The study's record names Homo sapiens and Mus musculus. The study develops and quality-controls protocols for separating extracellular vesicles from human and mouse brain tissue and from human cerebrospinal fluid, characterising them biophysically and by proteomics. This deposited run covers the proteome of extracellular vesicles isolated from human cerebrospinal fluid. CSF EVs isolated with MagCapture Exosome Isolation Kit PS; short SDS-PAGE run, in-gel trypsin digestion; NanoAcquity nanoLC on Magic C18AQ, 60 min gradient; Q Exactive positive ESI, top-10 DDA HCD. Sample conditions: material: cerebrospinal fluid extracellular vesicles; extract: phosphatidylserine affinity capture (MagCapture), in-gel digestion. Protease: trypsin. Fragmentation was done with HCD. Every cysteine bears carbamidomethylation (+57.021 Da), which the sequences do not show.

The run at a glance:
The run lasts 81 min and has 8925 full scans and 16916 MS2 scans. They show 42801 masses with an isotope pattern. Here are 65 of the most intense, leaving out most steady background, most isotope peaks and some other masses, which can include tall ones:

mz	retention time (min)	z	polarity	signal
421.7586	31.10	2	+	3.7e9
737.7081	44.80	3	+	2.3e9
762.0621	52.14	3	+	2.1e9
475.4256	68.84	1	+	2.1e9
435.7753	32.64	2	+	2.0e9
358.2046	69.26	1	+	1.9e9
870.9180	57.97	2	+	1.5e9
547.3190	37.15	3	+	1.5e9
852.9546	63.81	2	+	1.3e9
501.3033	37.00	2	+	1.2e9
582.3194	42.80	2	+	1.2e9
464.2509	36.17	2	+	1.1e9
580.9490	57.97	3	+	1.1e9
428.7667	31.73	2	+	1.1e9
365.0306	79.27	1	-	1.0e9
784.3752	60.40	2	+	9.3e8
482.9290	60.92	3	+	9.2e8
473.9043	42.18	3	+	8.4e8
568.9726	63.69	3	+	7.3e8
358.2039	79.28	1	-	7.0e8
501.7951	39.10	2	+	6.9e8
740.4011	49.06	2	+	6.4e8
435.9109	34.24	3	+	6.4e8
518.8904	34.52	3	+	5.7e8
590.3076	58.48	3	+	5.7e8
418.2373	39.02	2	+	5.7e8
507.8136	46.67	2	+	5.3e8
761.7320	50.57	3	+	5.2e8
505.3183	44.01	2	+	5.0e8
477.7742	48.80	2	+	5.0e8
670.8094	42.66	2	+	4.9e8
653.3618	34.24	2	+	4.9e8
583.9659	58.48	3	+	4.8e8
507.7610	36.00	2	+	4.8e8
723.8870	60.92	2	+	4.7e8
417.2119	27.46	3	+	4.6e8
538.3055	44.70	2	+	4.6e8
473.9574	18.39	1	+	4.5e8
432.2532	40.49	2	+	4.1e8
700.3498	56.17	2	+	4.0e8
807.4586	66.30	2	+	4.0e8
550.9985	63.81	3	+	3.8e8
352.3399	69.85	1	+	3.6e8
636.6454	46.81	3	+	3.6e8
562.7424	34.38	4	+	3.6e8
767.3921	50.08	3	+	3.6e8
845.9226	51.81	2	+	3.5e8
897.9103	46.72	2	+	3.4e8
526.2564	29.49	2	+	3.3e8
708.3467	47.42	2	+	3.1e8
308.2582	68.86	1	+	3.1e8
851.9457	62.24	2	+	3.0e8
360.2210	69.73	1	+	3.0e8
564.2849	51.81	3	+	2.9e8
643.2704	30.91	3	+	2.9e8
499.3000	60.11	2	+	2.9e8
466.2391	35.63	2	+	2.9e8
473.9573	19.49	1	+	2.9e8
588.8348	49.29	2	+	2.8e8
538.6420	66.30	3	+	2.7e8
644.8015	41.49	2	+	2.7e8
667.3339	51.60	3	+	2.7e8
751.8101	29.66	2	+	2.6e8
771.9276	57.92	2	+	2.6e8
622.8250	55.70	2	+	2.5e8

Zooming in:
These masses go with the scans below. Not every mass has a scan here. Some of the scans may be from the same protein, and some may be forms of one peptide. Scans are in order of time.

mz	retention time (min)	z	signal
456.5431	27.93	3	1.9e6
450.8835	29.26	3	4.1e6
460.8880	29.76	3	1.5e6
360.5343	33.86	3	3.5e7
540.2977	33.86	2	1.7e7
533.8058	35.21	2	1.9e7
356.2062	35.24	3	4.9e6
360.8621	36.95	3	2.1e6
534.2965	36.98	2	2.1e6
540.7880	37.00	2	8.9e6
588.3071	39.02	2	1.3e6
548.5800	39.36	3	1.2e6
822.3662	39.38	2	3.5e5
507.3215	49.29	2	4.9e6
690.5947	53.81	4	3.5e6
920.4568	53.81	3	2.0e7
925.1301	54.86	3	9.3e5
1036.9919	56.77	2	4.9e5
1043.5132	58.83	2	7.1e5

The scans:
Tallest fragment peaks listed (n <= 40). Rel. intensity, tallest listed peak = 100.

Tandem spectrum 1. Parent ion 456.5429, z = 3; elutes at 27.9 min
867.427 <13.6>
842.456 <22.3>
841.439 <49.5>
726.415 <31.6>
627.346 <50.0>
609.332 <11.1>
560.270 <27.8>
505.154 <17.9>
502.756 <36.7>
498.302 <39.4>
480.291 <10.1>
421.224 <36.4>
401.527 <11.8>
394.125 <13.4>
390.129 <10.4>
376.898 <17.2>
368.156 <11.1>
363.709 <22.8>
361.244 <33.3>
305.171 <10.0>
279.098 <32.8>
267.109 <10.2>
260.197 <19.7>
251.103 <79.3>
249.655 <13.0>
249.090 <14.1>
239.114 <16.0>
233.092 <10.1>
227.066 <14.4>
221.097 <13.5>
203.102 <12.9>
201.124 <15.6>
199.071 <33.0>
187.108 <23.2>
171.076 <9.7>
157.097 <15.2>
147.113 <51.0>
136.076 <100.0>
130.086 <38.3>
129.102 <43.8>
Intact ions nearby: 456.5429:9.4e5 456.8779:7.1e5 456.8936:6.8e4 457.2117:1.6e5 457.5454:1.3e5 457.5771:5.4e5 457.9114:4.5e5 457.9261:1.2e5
Leading candidate: M[Oxidation]TN[Deamidated]YDVEHTIK (99%)
From: Annexin A6 (ANXA6, P08133)
Peak labels:
867.427 <13.6> "n/a"
842.456 <22.3> "n/a"
841.439 <49.5> "y7"
726.415 <31.6> "y6"
627.346 <50.0> "y5"
609.332 <11.1> "y5-18"
560.270 <27.8> "y9(2+)"
505.154 <17.9> "n/a"
502.756 <36.7> "y8(2+)"
498.302 <39.4> "y4"
480.291 <10.1> "y4-18"
421.224 <36.4> "y7(2+)"
401.527 <11.8> "n/a"
394.125 <13.4> "internal N[Deamidated]YD"
390.129 <10.4> "n/a"
376.898 <17.2> "n/a"
368.156 <11.1> "internal EHT"
363.709 <22.8> "y6(2+)"
361.244 <33.3> "y3"
305.171 <10.0> "y5-18(2+)"
279.098 <32.8> "internal N[Deamidated]Y"
267.109 <10.2> "internal EH"
260.197 <19.7> "y2"
251.103 <79.3> "internal N[Deamidated]Y-28"
249.655 <13.0> "y4(2+)"
249.090 <14.1> "b2"
239.114 <16.0> "internal HT"
233.092 <10.1> "n/a"
227.066 <14.4> "n/a"
221.097 <13.5> "a2"
203.102 <12.9> "n/a"
201.124 <15.6> "n/a"
199.071 <33.0> "n/a"
187.108 <23.2> "n/a"
171.076 <9.7> "n/a"
157.097 <15.2> "n/a"
147.113 <51.0> "y1"
136.076 <100.0> "Y immonium"
130.086 <38.3> "y1-17"
129.102 <43.8> "y1-18"

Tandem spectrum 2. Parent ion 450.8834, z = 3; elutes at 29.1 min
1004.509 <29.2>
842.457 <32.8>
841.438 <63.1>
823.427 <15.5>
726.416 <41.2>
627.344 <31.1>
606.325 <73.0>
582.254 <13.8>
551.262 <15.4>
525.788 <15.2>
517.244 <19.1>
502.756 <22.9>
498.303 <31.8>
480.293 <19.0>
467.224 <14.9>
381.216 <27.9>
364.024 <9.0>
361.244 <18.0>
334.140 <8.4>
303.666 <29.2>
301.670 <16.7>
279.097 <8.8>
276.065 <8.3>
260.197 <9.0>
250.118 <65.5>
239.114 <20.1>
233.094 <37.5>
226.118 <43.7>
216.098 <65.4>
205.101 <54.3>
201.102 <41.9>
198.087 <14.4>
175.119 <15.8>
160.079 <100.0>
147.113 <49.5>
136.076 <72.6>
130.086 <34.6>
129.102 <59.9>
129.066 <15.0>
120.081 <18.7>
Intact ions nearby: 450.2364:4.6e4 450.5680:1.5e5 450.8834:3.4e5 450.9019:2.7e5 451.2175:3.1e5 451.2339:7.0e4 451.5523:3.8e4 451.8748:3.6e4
Relative to scan 1, the neutral mass is about 16.98 Da lighter. The peaks in common include that scan's y1, y2, y3, y4, y5, y6, y7 and y8(2+).
Leading candidate: MTNYDVEHTIK (99%)
From: Annexin A6 (ANXA6, P08133)
Peak labels:
1004.509 <29.2> "y8"
842.457 <32.8> "n/a"
841.438 <63.1> "y7"
823.427 <15.5> "y7-18"
726.416 <41.2> "y6"
627.344 <31.1> "y5"
606.325 <73.0> "n/a"
582.254 <13.8> "n/a"
551.262 <15.4> "y9-17(2+)"
525.788 <15.2> "n/a"
517.244 <19.1> "n/a"
502.756 <22.9> "y8(2+)"
498.303 <31.8> "y4"
480.293 <19.0> "y4-18"
467.224 <14.9> "internal VEHT"
381.216 <27.9> "n/a"
364.024 <9.0> "n/a"
361.244 <18.0> "y3"
334.140 <8.4> "n/a"
303.666 <29.2> "n/a"
301.670 <16.7> "n/a"
279.097 <8.8> "internal YD"
276.065 <8.3> "n/a"
260.197 <9.0> "y2"
250.118 <65.5> "n/a"
239.114 <20.1> "internal HT"
233.094 <37.5> "b2"
226.118 <43.7> "n/a"
216.098 <65.4> "internal TN"
205.101 <54.3> "a2"
201.102 <41.9> "n/a"
198.087 <14.4> "internal TN-18"
175.119 <15.8> "n/a"
160.079 <100.0> "n/a"
147.113 <49.5> "y1"
136.076 <72.6> "Y immonium"
130.086 <34.6> "y1-17"
129.102 <59.9> "y1-18"
129.066 <15.0> "n/a"
120.081 <18.7> "n/a"

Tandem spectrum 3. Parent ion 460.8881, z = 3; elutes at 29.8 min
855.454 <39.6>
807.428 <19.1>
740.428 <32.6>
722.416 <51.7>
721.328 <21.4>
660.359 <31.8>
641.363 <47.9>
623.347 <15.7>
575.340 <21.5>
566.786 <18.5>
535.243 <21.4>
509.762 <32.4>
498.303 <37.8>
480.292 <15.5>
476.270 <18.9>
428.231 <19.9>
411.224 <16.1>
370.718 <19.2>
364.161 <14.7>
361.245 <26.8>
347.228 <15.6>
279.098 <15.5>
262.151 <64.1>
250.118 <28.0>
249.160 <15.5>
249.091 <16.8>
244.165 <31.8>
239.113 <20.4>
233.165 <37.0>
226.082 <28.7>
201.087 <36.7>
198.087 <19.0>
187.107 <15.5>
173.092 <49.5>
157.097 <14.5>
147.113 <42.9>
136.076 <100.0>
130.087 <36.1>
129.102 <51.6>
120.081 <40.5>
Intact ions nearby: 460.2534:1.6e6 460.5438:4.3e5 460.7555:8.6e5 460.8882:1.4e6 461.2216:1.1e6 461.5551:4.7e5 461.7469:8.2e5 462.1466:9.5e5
Relative to scan 1, the neutral mass is about 13.04 Da heavier. Recurring here: that scan's b2, y1, y3 and y4. Moved by the same mass, divided by the ion's charge: that scan's y9(2+) to 566.786.
Leading candidate: M[Oxidation]TNYDVE[Methyl]HTIK (90%)
From: Annexin A6 (ANXA6, P08133)
Peak labels:
855.454 <39.6> "y7"
807.428 <19.1> "n/a"
740.428 <32.6> "y6"
722.416 <51.7> "y6-18"
721.328 <21.4> "n/a"
660.359 <31.8> "n/a"
641.363 <47.9> "y5"
623.347 <15.7> "y5-18"
575.340 <21.5> "n/a"
566.786 <18.5> "y9(2+)"
535.243 <21.4> "n/a"
509.762 <32.4> "y8(2+)"
498.303 <37.8> "y4"
480.292 <15.5> "y4-18"
476.270 <18.9> "n/a"
428.231 <19.9> "y7(2+)"
411.224 <16.1> "n/a"
370.718 <19.2> "y6(2+)"
364.161 <14.7> "n/a"
361.245 <26.8> "y3"
347.228 <15.6> "n/a"
279.098 <15.5> "internal YD"
262.151 <64.1> "n/a"
250.118 <28.0> "n/a"
249.160 <15.5> "n/a"
249.091 <16.8> "b2"
244.165 <31.8> "n/a"
239.113 <20.4> "internal HT"
233.165 <37.0> "n/a"
226.082 <28.7> "n/a"
201.087 <36.7> "n/a"
198.087 <19.0> "n/a"
187.107 <15.5> "n/a"
173.092 <49.5> "n/a"
157.097 <14.5> "n/a"
147.113 <42.9> "y1"
136.076 <100.0> "Y immonium"
130.087 <36.1> "y1-17"
129.102 <51.6> "y1-18"
120.081 <40.5> "n/a"

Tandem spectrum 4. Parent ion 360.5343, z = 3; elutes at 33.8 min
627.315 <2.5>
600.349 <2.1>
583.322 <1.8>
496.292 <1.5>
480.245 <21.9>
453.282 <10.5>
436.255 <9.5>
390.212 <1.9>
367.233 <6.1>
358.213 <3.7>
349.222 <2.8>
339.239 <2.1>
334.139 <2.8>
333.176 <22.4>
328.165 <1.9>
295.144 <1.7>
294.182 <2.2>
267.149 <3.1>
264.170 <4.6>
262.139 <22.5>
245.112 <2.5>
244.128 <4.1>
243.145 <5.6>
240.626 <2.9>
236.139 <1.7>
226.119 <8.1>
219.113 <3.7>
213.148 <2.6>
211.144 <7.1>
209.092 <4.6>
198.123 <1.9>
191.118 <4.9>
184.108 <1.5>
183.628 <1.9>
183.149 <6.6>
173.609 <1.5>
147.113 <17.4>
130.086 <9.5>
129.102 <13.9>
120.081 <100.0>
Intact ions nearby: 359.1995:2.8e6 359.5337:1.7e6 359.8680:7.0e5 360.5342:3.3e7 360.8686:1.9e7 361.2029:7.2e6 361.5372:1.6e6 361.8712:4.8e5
Leading candidate: NKPLFFADK (99%)
From: Annexin A6 (ANXA6, P08133)
Peak labels:
627.315 <2.5> "y5"
600.349 <2.1> "b5"
583.322 <1.8> "b5-17"
496.292 <1.5> "n/a"
480.245 <21.9> "y4"
453.282 <10.5> "b4"
436.255 <9.5> "b4-17"
390.212 <1.9> "n/a"
367.233 <6.1> "n/a"
358.213 <3.7> "internal PLF"
349.222 <2.8> "n/a"
339.239 <2.1> "internal KPL"
334.139 <2.8> "internal FAD"
333.176 <22.4> "y3"
328.165 <1.9> "n/a"
295.144 <1.7> "internal FF"
294.182 <2.2> "n/a"
267.149 <3.1> "internal FF-28"
264.170 <4.6> "n/a"
262.139 <22.5> "y2"
245.112 <2.5> "y2-17"
244.128 <4.1> "y2-18"
243.145 <5.6> "b2"
240.626 <2.9> "y4(2+)"
236.139 <1.7> "n/a"
226.119 <8.1> "b2-17"
219.113 <3.7> "internal FA"
213.148 <2.6> "n/a"
211.144 <7.1> "internal PL"
209.092 <4.6> "n/a"
198.123 <1.9> "n/a"
191.118 <4.9> "internal FA-28"
184.108 <1.5> "n/a"
183.628 <1.9> "n/a"
183.149 <6.6> "internal PL-28"
173.609 <1.5> "n/a"
147.113 <17.4> "y1"
130.086 <9.5> "y1-17"
129.102 <13.9> "y1-18"
120.081 <100.0> "F immonium"

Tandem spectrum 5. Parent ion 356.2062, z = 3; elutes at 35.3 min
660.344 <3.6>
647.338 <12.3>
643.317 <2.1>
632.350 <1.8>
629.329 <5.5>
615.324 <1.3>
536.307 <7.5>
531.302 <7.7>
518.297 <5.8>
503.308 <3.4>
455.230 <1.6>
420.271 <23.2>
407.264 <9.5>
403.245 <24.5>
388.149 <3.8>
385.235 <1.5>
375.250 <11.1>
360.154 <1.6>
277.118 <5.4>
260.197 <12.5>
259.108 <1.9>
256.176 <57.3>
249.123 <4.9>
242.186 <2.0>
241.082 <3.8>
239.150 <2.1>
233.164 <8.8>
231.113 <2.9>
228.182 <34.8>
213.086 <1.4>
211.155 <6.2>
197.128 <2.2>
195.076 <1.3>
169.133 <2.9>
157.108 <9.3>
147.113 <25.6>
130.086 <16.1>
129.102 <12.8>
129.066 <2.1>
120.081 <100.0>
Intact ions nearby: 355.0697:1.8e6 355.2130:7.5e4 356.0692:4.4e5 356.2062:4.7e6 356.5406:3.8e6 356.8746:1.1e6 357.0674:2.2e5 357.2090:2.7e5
Leading candidate: RVFQEFIK (99%)
From: Annexin A6 (ANXA6, P08133)
Peak labels:
660.344 <3.6> "b5"
647.338 <12.3> "y5-17"
643.317 <2.1> "b5-17"
632.350 <1.8> "a5"
629.329 <5.5> "n/a"
615.324 <1.3> "n/a"
536.307 <7.5> "y4"
531.302 <7.7> "b4"
518.297 <5.8> "y4-18"
503.308 <3.4> "a4"
455.230 <1.6> "n/a"
420.271 <23.2> "n/a"
407.264 <9.5> "y3"
403.245 <24.5> "b3"
388.149 <3.8> "n/a"
385.235 <1.5> "b3-18"
375.250 <11.1> "a3"
360.154 <1.6> "n/a"
277.118 <5.4> "internal EF"
260.197 <12.5> "y2"
259.108 <1.9> "internal EF-18"
256.176 <57.3> "b2"
249.123 <4.9> "internal EF-28"
242.186 <2.0> "y2-18"
241.082 <3.8> "n/a"
239.150 <2.1> "b2-17"
233.164 <8.8> "n/a"
231.113 <2.9> "n/a"
228.182 <34.8> "a2"
213.086 <1.4> "n/a"
211.155 <6.2> "n/a"
197.128 <2.2> "n/a"
195.076 <1.3> "n/a"
169.133 <2.9> "n/a"
157.108 <9.3> "n/a"
147.113 <25.6> "y1"
130.086 <16.1> "y1-17"
129.102 <12.8> "y1-18"
129.066 <2.1> "n/a"
120.081 <100.0> "b2-17(2+)"

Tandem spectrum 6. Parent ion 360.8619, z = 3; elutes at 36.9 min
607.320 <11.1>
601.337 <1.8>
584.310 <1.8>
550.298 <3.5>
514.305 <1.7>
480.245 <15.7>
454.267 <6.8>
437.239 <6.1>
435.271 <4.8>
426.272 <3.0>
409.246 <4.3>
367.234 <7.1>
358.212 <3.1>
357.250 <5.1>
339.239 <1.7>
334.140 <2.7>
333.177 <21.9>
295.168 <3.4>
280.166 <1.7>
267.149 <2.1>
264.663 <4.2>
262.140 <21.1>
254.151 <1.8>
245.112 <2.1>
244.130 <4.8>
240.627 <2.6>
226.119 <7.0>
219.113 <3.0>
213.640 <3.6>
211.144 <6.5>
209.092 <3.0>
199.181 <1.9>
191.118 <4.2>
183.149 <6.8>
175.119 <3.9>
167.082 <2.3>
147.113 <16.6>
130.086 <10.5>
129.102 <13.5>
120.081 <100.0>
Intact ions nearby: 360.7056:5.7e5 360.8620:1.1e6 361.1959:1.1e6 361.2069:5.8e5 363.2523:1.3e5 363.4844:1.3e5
Against scan 4, this peptide measures about 0.98 Da heavier. The peaks in common include that scan's y1, y2, y3, y4 and y4(2+). Moved by the same mass: scan 4's b2 to 244.130, b4 to 454.267, b5 to 601.337.
Leading candidate: N[Deamidated]KPLFFADK (85%)
From: Annexin A6 (ANXA6, P08133)
Peak labels:
607.320 <11.1> "n/a"
601.337 <1.8> "b5"
584.310 <1.8> "b5-17"
550.298 <3.5> "n/a"
514.305 <1.7> "n/a"
480.245 <15.7> "y4"
454.267 <6.8> "b4"
437.239 <6.1> "b4-17"
435.271 <4.8> "n/a"
426.272 <3.0> "a4"
409.246 <4.3> "n/a"
367.234 <7.1> "n/a"
358.212 <3.1> "internal PLF"
357.250 <5.1> "n/a"
339.239 <1.7> "internal KPL"
334.140 <2.7> "internal FAD"
333.177 <21.9> "y3"
295.168 <3.4> "n/a"
280.166 <1.7> "n/a"
267.149 <2.1> "n/a"
264.663 <4.2> "n/a"
262.140 <21.1> "y2"
254.151 <1.8> "n/a"
245.112 <2.1> "y2-17"
244.130 <4.8> "b2"
240.627 <2.6> "y4(2+)"
226.119 <7.0> "b2-18"
219.113 <3.0> "internal FA"
213.640 <3.6> "n/a"
211.144 <6.5> "internal PL"
209.092 <3.0> "n/a"
199.181 <1.9> "n/a"
191.118 <4.2> "internal FA-28"
183.149 <6.8> "internal PL-28"
175.119 <3.9> "n/a"
167.082 <2.3> "n/a"
147.113 <16.6> "y1"
130.086 <10.5> "y1-17"
129.102 <13.5> "y1-18"
120.081 <100.0> "F immonium"

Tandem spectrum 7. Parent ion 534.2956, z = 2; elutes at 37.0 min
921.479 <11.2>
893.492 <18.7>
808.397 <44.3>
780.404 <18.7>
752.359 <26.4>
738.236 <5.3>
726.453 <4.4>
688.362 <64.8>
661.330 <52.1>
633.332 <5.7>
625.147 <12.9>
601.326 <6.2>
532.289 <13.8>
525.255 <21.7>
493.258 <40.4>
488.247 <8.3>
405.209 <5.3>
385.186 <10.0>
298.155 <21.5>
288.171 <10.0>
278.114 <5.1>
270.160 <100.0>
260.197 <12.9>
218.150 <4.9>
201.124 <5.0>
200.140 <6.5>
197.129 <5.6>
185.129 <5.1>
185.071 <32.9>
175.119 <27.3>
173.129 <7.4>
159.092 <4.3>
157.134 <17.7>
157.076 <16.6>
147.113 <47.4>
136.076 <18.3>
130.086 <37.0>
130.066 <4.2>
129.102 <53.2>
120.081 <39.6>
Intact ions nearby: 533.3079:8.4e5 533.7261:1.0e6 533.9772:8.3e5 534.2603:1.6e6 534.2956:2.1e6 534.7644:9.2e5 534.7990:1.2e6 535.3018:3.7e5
Against scan 5, this peptide measures about 0.98 Da heavier. Shared peaks include scan 5's y1 and y2. Shifted by that mass: scan 5's b4 to 532.289, b5 to 661.330.
Leading candidate: RVFQ[Deamidated]EFIK (95%)
From: Annexin A6 (ANXA6, P08133)
Peak labels:
921.479 <11.2> "b7"
893.492 <18.7> "a7"
808.397 <44.3> "b6"
780.404 <18.7> "a6"
752.359 <26.4> "n/a"
738.236 <5.3> "n/a"
726.453 <4.4> "n/a"
688.362 <64.8> "n/a"
661.330 <52.1> "b5"
633.332 <5.7> "a5"
625.147 <12.9> "n/a"
601.326 <6.2> "n/a"
532.289 <13.8> "b4"
525.255 <21.7> "n/a"
493.258 <40.4> "n/a"
488.247 <8.3> "n/a"
405.209 <5.3> "n/a"
385.186 <10.0> "n/a"
298.155 <21.5> "n/a"
288.171 <10.0> "n/a"
278.114 <5.1> "n/a"
270.160 <100.0> "n/a"
260.197 <12.9> "y2"
218.150 <4.9> "n/a"
201.124 <5.0> "n/a"
200.140 <6.5> "n/a"
197.129 <5.6> "n/a"
185.129 <5.1> "n/a"
185.071 <32.9> "n/a"
175.119 <27.3> "n/a"
173.129 <7.4> "n/a"
159.092 <4.3> "n/a"
157.134 <17.7> "n/a"
157.076 <16.6> "n/a"
147.113 <47.4> "y1"
136.076 <18.3> "n/a"
130.086 <37.0> "y1-17"
130.066 <4.2> "n/a"
129.102 <53.2> "y1-18"
120.081 <39.6> "F immonium"

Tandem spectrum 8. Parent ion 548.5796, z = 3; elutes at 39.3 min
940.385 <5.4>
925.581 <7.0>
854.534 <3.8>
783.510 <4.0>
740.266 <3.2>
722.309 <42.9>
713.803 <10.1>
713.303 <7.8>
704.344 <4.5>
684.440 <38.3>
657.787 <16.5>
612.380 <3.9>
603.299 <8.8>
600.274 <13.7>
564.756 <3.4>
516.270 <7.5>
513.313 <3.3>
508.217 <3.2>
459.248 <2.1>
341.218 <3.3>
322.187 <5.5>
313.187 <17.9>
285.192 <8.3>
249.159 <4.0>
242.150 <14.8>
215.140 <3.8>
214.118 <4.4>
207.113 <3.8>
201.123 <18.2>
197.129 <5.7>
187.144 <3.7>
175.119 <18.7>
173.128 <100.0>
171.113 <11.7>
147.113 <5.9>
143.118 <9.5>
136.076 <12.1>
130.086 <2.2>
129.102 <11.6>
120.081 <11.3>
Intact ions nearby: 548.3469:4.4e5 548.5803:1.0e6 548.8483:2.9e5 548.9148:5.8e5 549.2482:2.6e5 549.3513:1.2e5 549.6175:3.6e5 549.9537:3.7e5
Leading candidate: SLEDALSSDTSGHFR, carrying a sodium ion in place of a proton (+21.982 Da) at an undetermined site (90%)
From: Annexin A6 (ANXA6, P08133)
Peak labels:
940.385 <5.4> "b9"
925.581 <7.0> "n/a"
854.534 <3.8> "n/a"
783.510 <4.0> "n/a"
740.266 <3.2> "n/a"
722.309 <42.9> "y13(2+)"
713.803 <10.1> "y13-17(2+)"
713.303 <7.8> "y13-18(2+)"
704.344 <4.5> "y6"
684.440 <38.3> "n/a"
657.787 <16.5> "y12(2+)"
612.380 <3.9> "n/a"
603.299 <8.8> "y5"
600.274 <13.7> "y11(2+)"
564.756 <3.4> "y10(2+)"
516.270 <7.5> "y4"
513.313 <3.3> "n/a"
508.217 <3.2> "y9(2+)"
459.248 <2.1> "y3"
341.218 <3.3> "n/a"
322.187 <5.5> "y2"
313.187 <17.9> "n/a"
285.192 <8.3> "n/a"
249.159 <4.0> "n/a"
242.150 <14.8> "n/a"
215.140 <3.8> "n/a"
214.118 <4.4> "n/a"
207.113 <3.8> "n/a"
201.123 <18.2> "b2"
197.129 <5.7> "n/a"
187.144 <3.7> "n/a"
175.119 <18.7> "y1"
173.128 <100.0> "a2"
171.113 <11.7> "n/a"
147.113 <5.9> "n/a"
143.118 <9.5> "n/a"
136.076 <12.1> "n/a"
130.086 <2.2> "n/a"
129.102 <11.6> "n/a"
120.081 <11.3> "F immonium"

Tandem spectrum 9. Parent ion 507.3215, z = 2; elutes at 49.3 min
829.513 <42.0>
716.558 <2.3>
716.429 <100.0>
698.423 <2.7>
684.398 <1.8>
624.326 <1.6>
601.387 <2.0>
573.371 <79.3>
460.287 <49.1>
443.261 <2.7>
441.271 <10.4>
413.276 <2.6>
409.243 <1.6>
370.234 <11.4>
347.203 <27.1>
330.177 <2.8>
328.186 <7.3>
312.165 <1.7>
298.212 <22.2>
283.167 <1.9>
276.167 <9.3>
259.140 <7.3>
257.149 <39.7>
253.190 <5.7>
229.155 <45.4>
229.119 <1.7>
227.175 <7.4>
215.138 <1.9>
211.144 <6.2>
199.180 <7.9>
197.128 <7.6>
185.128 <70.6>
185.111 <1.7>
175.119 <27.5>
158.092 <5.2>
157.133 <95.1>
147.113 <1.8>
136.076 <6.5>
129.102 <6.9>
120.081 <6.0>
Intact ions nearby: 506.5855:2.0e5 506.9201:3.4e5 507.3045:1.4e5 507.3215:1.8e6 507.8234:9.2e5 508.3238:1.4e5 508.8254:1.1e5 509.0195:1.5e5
Leading candidate: ALIE[Methyl]ILATR (90%)
From: Annexin A6 (ANXA6, P08133)
Peak labels:
829.513 <42.0> "y7"
716.558 <2.3> "n/a"
716.429 <100.0> "y6"
698.423 <2.7> "y6-18"
684.398 <1.8> "n/a"
624.326 <1.6> "n/a"
601.387 <2.0> "n/a"
573.371 <79.3> "y5"
460.287 <49.1> "y4"
443.261 <2.7> "y4-17"
441.271 <10.4> "b4"
413.276 <2.6> "a4"
409.243 <1.6> "n/a"
370.234 <11.4> "internal LIE[Methyl]"
347.203 <27.1> "y3"
330.177 <2.8> "y3-17"
328.186 <7.3> "n/a"
312.165 <1.7> "n/a"
298.212 <22.2> "b3"
283.167 <1.9> "n/a"
276.167 <9.3> "y2"
259.140 <7.3> "y2-17"
257.149 <39.7> "internal IE[Methyl]"
253.190 <5.7> "n/a"
229.155 <45.4> "internal IE[Methyl]-28"
229.119 <1.7> "n/a"
227.175 <7.4> "internal LI"
215.138 <1.9> "n/a"
211.144 <6.2> "n/a"
199.180 <7.9> "internal LI-28"
197.128 <7.6> "n/a"
185.128 <70.6> "b2"
185.111 <1.7> "n/a"
175.119 <27.5> "y1"
158.092 <5.2> "y1-17"
157.133 <95.1> "a2"
147.113 <1.8> "n/a"
136.076 <6.5> "n/a"
129.102 <6.9> "n/a"
120.081 <6.0> "n/a"

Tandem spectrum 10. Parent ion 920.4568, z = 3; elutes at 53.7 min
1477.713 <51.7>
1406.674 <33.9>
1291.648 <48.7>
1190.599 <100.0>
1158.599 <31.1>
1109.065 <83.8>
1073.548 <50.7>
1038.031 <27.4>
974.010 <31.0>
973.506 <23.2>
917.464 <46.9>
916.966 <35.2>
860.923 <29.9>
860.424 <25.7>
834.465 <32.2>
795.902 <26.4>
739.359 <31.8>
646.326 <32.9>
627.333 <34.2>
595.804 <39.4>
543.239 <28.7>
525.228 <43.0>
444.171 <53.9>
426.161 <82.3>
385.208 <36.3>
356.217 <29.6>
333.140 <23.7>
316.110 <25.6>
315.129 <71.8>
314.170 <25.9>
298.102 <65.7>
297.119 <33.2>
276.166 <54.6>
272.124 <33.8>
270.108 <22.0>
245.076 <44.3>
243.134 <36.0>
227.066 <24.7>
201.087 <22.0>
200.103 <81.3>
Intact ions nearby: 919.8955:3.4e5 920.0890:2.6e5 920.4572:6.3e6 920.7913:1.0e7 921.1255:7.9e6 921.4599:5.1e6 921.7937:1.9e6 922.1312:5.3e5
Leading candidate: EDAQVAAEILEIADTPSGDKTSLETR (99%)
From: Annexin A6 (ANXA6, P08133)
Peak labels:
1477.713 <51.7> "y14"
1406.674 <33.9> "y13"
1291.648 <48.7> "y12"
1190.599 <100.0> "y11"
1158.599 <31.1> "y22(2+)"
1109.065 <83.8> "y21(2+)"
1073.548 <50.7> "y20(2+)"
1038.031 <27.4> "y19(2+)"
974.010 <31.0> "y18(2+) M+1"
973.506 <23.2> "y18(2+)"
917.464 <46.9> "y17(2+) M+1"
916.966 <35.2> "y17(2+)"
860.923 <29.9> "y16(2+) M+1"
860.424 <25.7> "y16(2+)"
834.465 <32.2> "y7"
795.902 <26.4> "y15(2+)"
739.359 <31.8> "y14(2+)"
646.326 <32.9> "y12(2+)"
627.333 <34.2> "n/a"
595.804 <39.4> "y11(2+)"
543.239 <28.7> "b5"
525.228 <43.0> "b5-18"
444.171 <53.9> "b4"
426.161 <82.3> "b4-18"
385.208 <36.3> "internal AAEI"
356.217 <29.6> "internal EIL"
333.140 <23.7> "n/a"
316.110 <25.6> "b3"
315.129 <71.8> "internal DAQ"
314.170 <25.9> "internal AEI"
298.102 <65.7> "b3-18"
297.119 <33.2> "n/a"
276.166 <54.6> "y2"
272.124 <33.8> "internal AAE"
270.108 <22.0> "n/a"
245.076 <44.3> "b2"
243.134 <36.0> "internal EI"
227.066 <24.7> "b2-18"
201.087 <22.0> "internal AE"
200.103 <81.3> "internal AQ"

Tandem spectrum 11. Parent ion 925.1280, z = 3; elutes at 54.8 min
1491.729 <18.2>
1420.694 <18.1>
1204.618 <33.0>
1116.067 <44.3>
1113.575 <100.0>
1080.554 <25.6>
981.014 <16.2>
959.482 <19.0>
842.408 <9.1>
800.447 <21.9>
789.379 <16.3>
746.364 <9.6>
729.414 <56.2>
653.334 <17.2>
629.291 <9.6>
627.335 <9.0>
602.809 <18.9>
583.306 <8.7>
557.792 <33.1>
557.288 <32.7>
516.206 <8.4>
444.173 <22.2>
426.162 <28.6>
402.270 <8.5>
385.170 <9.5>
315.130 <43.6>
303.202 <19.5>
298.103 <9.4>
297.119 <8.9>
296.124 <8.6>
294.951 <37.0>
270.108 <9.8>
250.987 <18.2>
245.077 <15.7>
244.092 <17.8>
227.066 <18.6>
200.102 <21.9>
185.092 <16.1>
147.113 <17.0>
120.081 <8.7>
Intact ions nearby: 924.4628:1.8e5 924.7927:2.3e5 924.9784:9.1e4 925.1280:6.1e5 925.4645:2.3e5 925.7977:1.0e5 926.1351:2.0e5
Leading candidate: EDAQVAAEILEIADTPSGDKTSLE[Methyl]TR (35%)
From: Annexin A6 (ANXA6, P08133), if the peptide is right
Peak labels:
1491.729 <18.2> "y14"
1420.694 <18.1> "y13"
1204.618 <33.0> "y11"
1116.067 <44.3> "y21(2+)"
1113.575 <100.0> "n/a"
1080.554 <25.6> "y20(2+)"
981.014 <16.2> "n/a"
959.482 <19.0> "n/a"
842.408 <9.1> "n/a"
800.447 <21.9> "n/a"
789.379 <16.3> "n/a"
746.364 <9.6> "y14(2+)"
729.414 <56.2> "n/a"
653.334 <17.2> "y12(2+)"
629.291 <9.6> "n/a"
627.335 <9.0> "n/a"
602.809 <18.9> "y11(2+)"
583.306 <8.7> "n/a"
557.792 <33.1> "n/a"
557.288 <32.7> "n/a"
516.206 <8.4> "n/a"
444.173 <22.2> "b4"
426.162 <28.6> "b4-18"
402.270 <8.5> "n/a"
385.170 <9.5> "internal ADTP"
315.130 <43.6> "internal DAQ"
303.202 <19.5> "n/a"
298.103 <9.4> "b3-18"
297.119 <8.9> "n/a"
296.124 <8.6> "n/a"
294.951 <37.0> "n/a"
270.108 <9.8> "n/a"
250.987 <18.2> "n/a"
245.077 <15.7> "b2"
244.092 <17.8> "n/a"
227.066 <18.6> "b2-18"
200.102 <21.9> "n/a"
185.092 <16.1> "n/a"
147.113 <17.0> "n/a"
120.081 <8.7> "n/a"

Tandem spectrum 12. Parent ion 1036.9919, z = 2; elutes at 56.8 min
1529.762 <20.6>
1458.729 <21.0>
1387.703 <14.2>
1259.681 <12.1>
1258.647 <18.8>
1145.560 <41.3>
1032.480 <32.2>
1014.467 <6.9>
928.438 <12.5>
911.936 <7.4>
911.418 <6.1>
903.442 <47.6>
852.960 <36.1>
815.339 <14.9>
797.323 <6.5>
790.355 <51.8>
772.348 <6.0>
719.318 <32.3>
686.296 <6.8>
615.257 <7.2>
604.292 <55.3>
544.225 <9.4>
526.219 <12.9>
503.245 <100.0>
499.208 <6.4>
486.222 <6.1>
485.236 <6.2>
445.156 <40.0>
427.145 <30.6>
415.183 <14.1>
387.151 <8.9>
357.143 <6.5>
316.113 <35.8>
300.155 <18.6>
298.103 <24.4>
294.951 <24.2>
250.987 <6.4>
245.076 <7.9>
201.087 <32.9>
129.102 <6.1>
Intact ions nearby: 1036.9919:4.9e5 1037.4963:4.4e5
Leading candidate: EDAQ[Deamidated]VAAEILEIADTPSGDK (99%)
From: Annexin A6 (ANXA6, P08133)
Peak labels:
1529.762 <20.6> "y15"
1458.729 <21.0> "y14"
1387.703 <14.2> "n/a"
1259.681 <12.1> "n/a"
1258.647 <18.8> "y12"
1145.560 <41.3> "y11"
1032.480 <32.2> "y10"
1014.467 <6.9> "y10-18"
928.438 <12.5> "n/a"
911.936 <7.4> "n/a"
911.418 <6.1> "n/a"
903.442 <47.6> "y9"
852.960 <36.1> "n/a"
815.339 <14.9> "b8"
797.323 <6.5> "b8-18"
790.355 <51.8> "y8"
772.348 <6.0> "y8-18"
719.318 <32.3> "y7"
686.296 <6.8> "b7"
615.257 <7.2> "b6"
604.292 <55.3> "y6"
544.225 <9.4> "b5"
526.219 <12.9> "n/a"
503.245 <100.0> "y5"
499.208 <6.4> "n/a"
486.222 <6.1> "y5-17"
485.236 <6.2> "y5-18"
445.156 <40.0> "b4"
427.145 <30.6> "b4-18"
415.183 <14.1> "internal DAQ[Deamidated]V"
387.151 <8.9> "n/a"
357.143 <6.5> "n/a"
316.113 <35.8> "b3"
300.155 <18.6> "internal AQ[Deamidated]V"
298.103 <24.4> "b3-18"
294.951 <24.2> "n/a"
250.987 <6.4> "n/a"
245.076 <7.9> "b2"
201.087 <32.9> "internal AQ[Deamidated]"
129.102 <6.1> "y1-18"

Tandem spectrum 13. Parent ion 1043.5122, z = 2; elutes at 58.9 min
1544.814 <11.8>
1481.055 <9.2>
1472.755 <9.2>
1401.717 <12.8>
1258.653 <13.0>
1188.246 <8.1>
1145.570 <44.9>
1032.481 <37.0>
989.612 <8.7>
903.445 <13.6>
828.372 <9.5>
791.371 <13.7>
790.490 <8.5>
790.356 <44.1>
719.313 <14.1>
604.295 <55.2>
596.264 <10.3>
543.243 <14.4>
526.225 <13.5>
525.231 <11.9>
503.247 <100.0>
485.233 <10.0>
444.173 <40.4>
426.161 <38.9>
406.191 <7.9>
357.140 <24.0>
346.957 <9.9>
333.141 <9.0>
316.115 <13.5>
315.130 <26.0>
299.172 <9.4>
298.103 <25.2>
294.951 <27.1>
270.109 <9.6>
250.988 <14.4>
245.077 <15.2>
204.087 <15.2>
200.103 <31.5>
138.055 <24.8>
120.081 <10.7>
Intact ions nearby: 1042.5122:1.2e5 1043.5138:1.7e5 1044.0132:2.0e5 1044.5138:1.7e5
Compared with scan 12, the neutral mass is about 13.04 Da heavier. Shared peaks include that scan's y5, y6, y7, y8, y9, y10, y11 and y12. Shifted by that mass: scan 12's b8 to 828.372.
Leading candidate: EDAQVAAE[Methyl]ILEIADTPSGDK (90%)
From: Annexin A6 (ANXA6, P08133)
Peak labels:
1544.814 <11.8> "n/a"
1481.055 <9.2> "n/a"
1472.755 <9.2> "y14"
1401.717 <12.8> "y13"
1258.653 <13.0> "y12"
1188.246 <8.1> "n/a"
1145.570 <44.9> "y11"
1032.481 <37.0> "y10"
989.612 <8.7> "n/a"
903.445 <13.6> "y9"
828.372 <9.5> "b8"
791.371 <13.7> "n/a"
790.490 <8.5> "n/a"
790.356 <44.1> "y8"
719.313 <14.1> "y7"
604.295 <55.2> "y6"
596.264 <10.3> "b6-18"
543.243 <14.4> "b5"
526.225 <13.5> "n/a"
525.231 <11.9> "b5-18"
503.247 <100.0> "y5"
485.233 <10.0> "y5-18"
444.173 <40.4> "b4"
426.161 <38.9> "b4-18"
406.191 <7.9> "y4"
357.140 <24.0> "internal PSGD"
346.957 <9.9> "n/a"
333.141 <9.0> "n/a"
316.115 <13.5> "b3"
315.130 <26.0> "internal DAQ"
299.172 <9.4> "internal AQV"
298.103 <25.2> "b3-18"
294.951 <27.1> "n/a"
270.109 <9.6> "n/a"
250.988 <14.4> "n/a"
245.077 <15.2> "b2"
204.087 <15.2> "n/a"
200.103 <31.5> "internal AQ"
138.055 <24.8> "n/a"
120.081 <10.7> "n/a"

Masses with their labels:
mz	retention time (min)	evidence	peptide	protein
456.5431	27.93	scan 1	M[Oxidation]TN[Deamidated]YDVEHTIK	ANXA6
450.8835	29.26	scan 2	MTNYDVEHTIK	ANXA6
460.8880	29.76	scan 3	M[Oxidation]TNYDVE[Methyl]HTIK	ANXA6
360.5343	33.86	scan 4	NKPLFFADK	ANXA6
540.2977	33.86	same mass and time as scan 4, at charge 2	NKPLFFADK	ANXA6
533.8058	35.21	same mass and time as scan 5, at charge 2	RVFQEFIK	ANXA6
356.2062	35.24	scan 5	RVFQEFIK	ANXA6
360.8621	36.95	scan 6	N[Deamidated]KPLFFADK	ANXA6
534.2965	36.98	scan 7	RVFQ[Deamidated]EFIK	ANXA6
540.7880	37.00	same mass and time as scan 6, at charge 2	N[Deamidated]KPLFFADK	ANXA6
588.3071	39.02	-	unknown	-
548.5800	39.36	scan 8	SLEDALSSDTSGHFR, carrying a sodium ion in place of a proton (+21.982 Da) at an undetermined site	ANXA6
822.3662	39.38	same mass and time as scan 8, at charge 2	SLEDALSSDTSGHFR and a sodium ion in place of a proton (+21.982 Da), position not fixed by the fragments	ANXA6
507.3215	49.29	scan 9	ALIE[Methyl]ILATR	ANXA6
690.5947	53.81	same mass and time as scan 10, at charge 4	EDAQVAAEILEIADTPSGDKTSLETR	ANXA6
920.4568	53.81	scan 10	EDAQVAAEILEIADTPSGDKTSLETR	ANXA6
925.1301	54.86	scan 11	EDAQVAAEILEIADTPSGDKTSLE[Methyl]TR (only a guess)	ANXA6, if the peptide is right
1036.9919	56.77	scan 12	EDAQ[Deamidated]VAAEILEIADTPSGDK	ANXA6
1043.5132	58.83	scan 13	EDAQVAAE[Methyl]ILEIADTPSGDK	ANXA6

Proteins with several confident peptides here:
- Scans 1, 2, 3, 4, 5, 6, 7, 8, 9, 10, 12 and 13: 7 peptides of Annexin A6 (ANXA6, P08133). These scans cover residues 457-465, 484-498, 521-546, 561-579 and 599-607 of its 673 residues. Scan 11 may belong here too.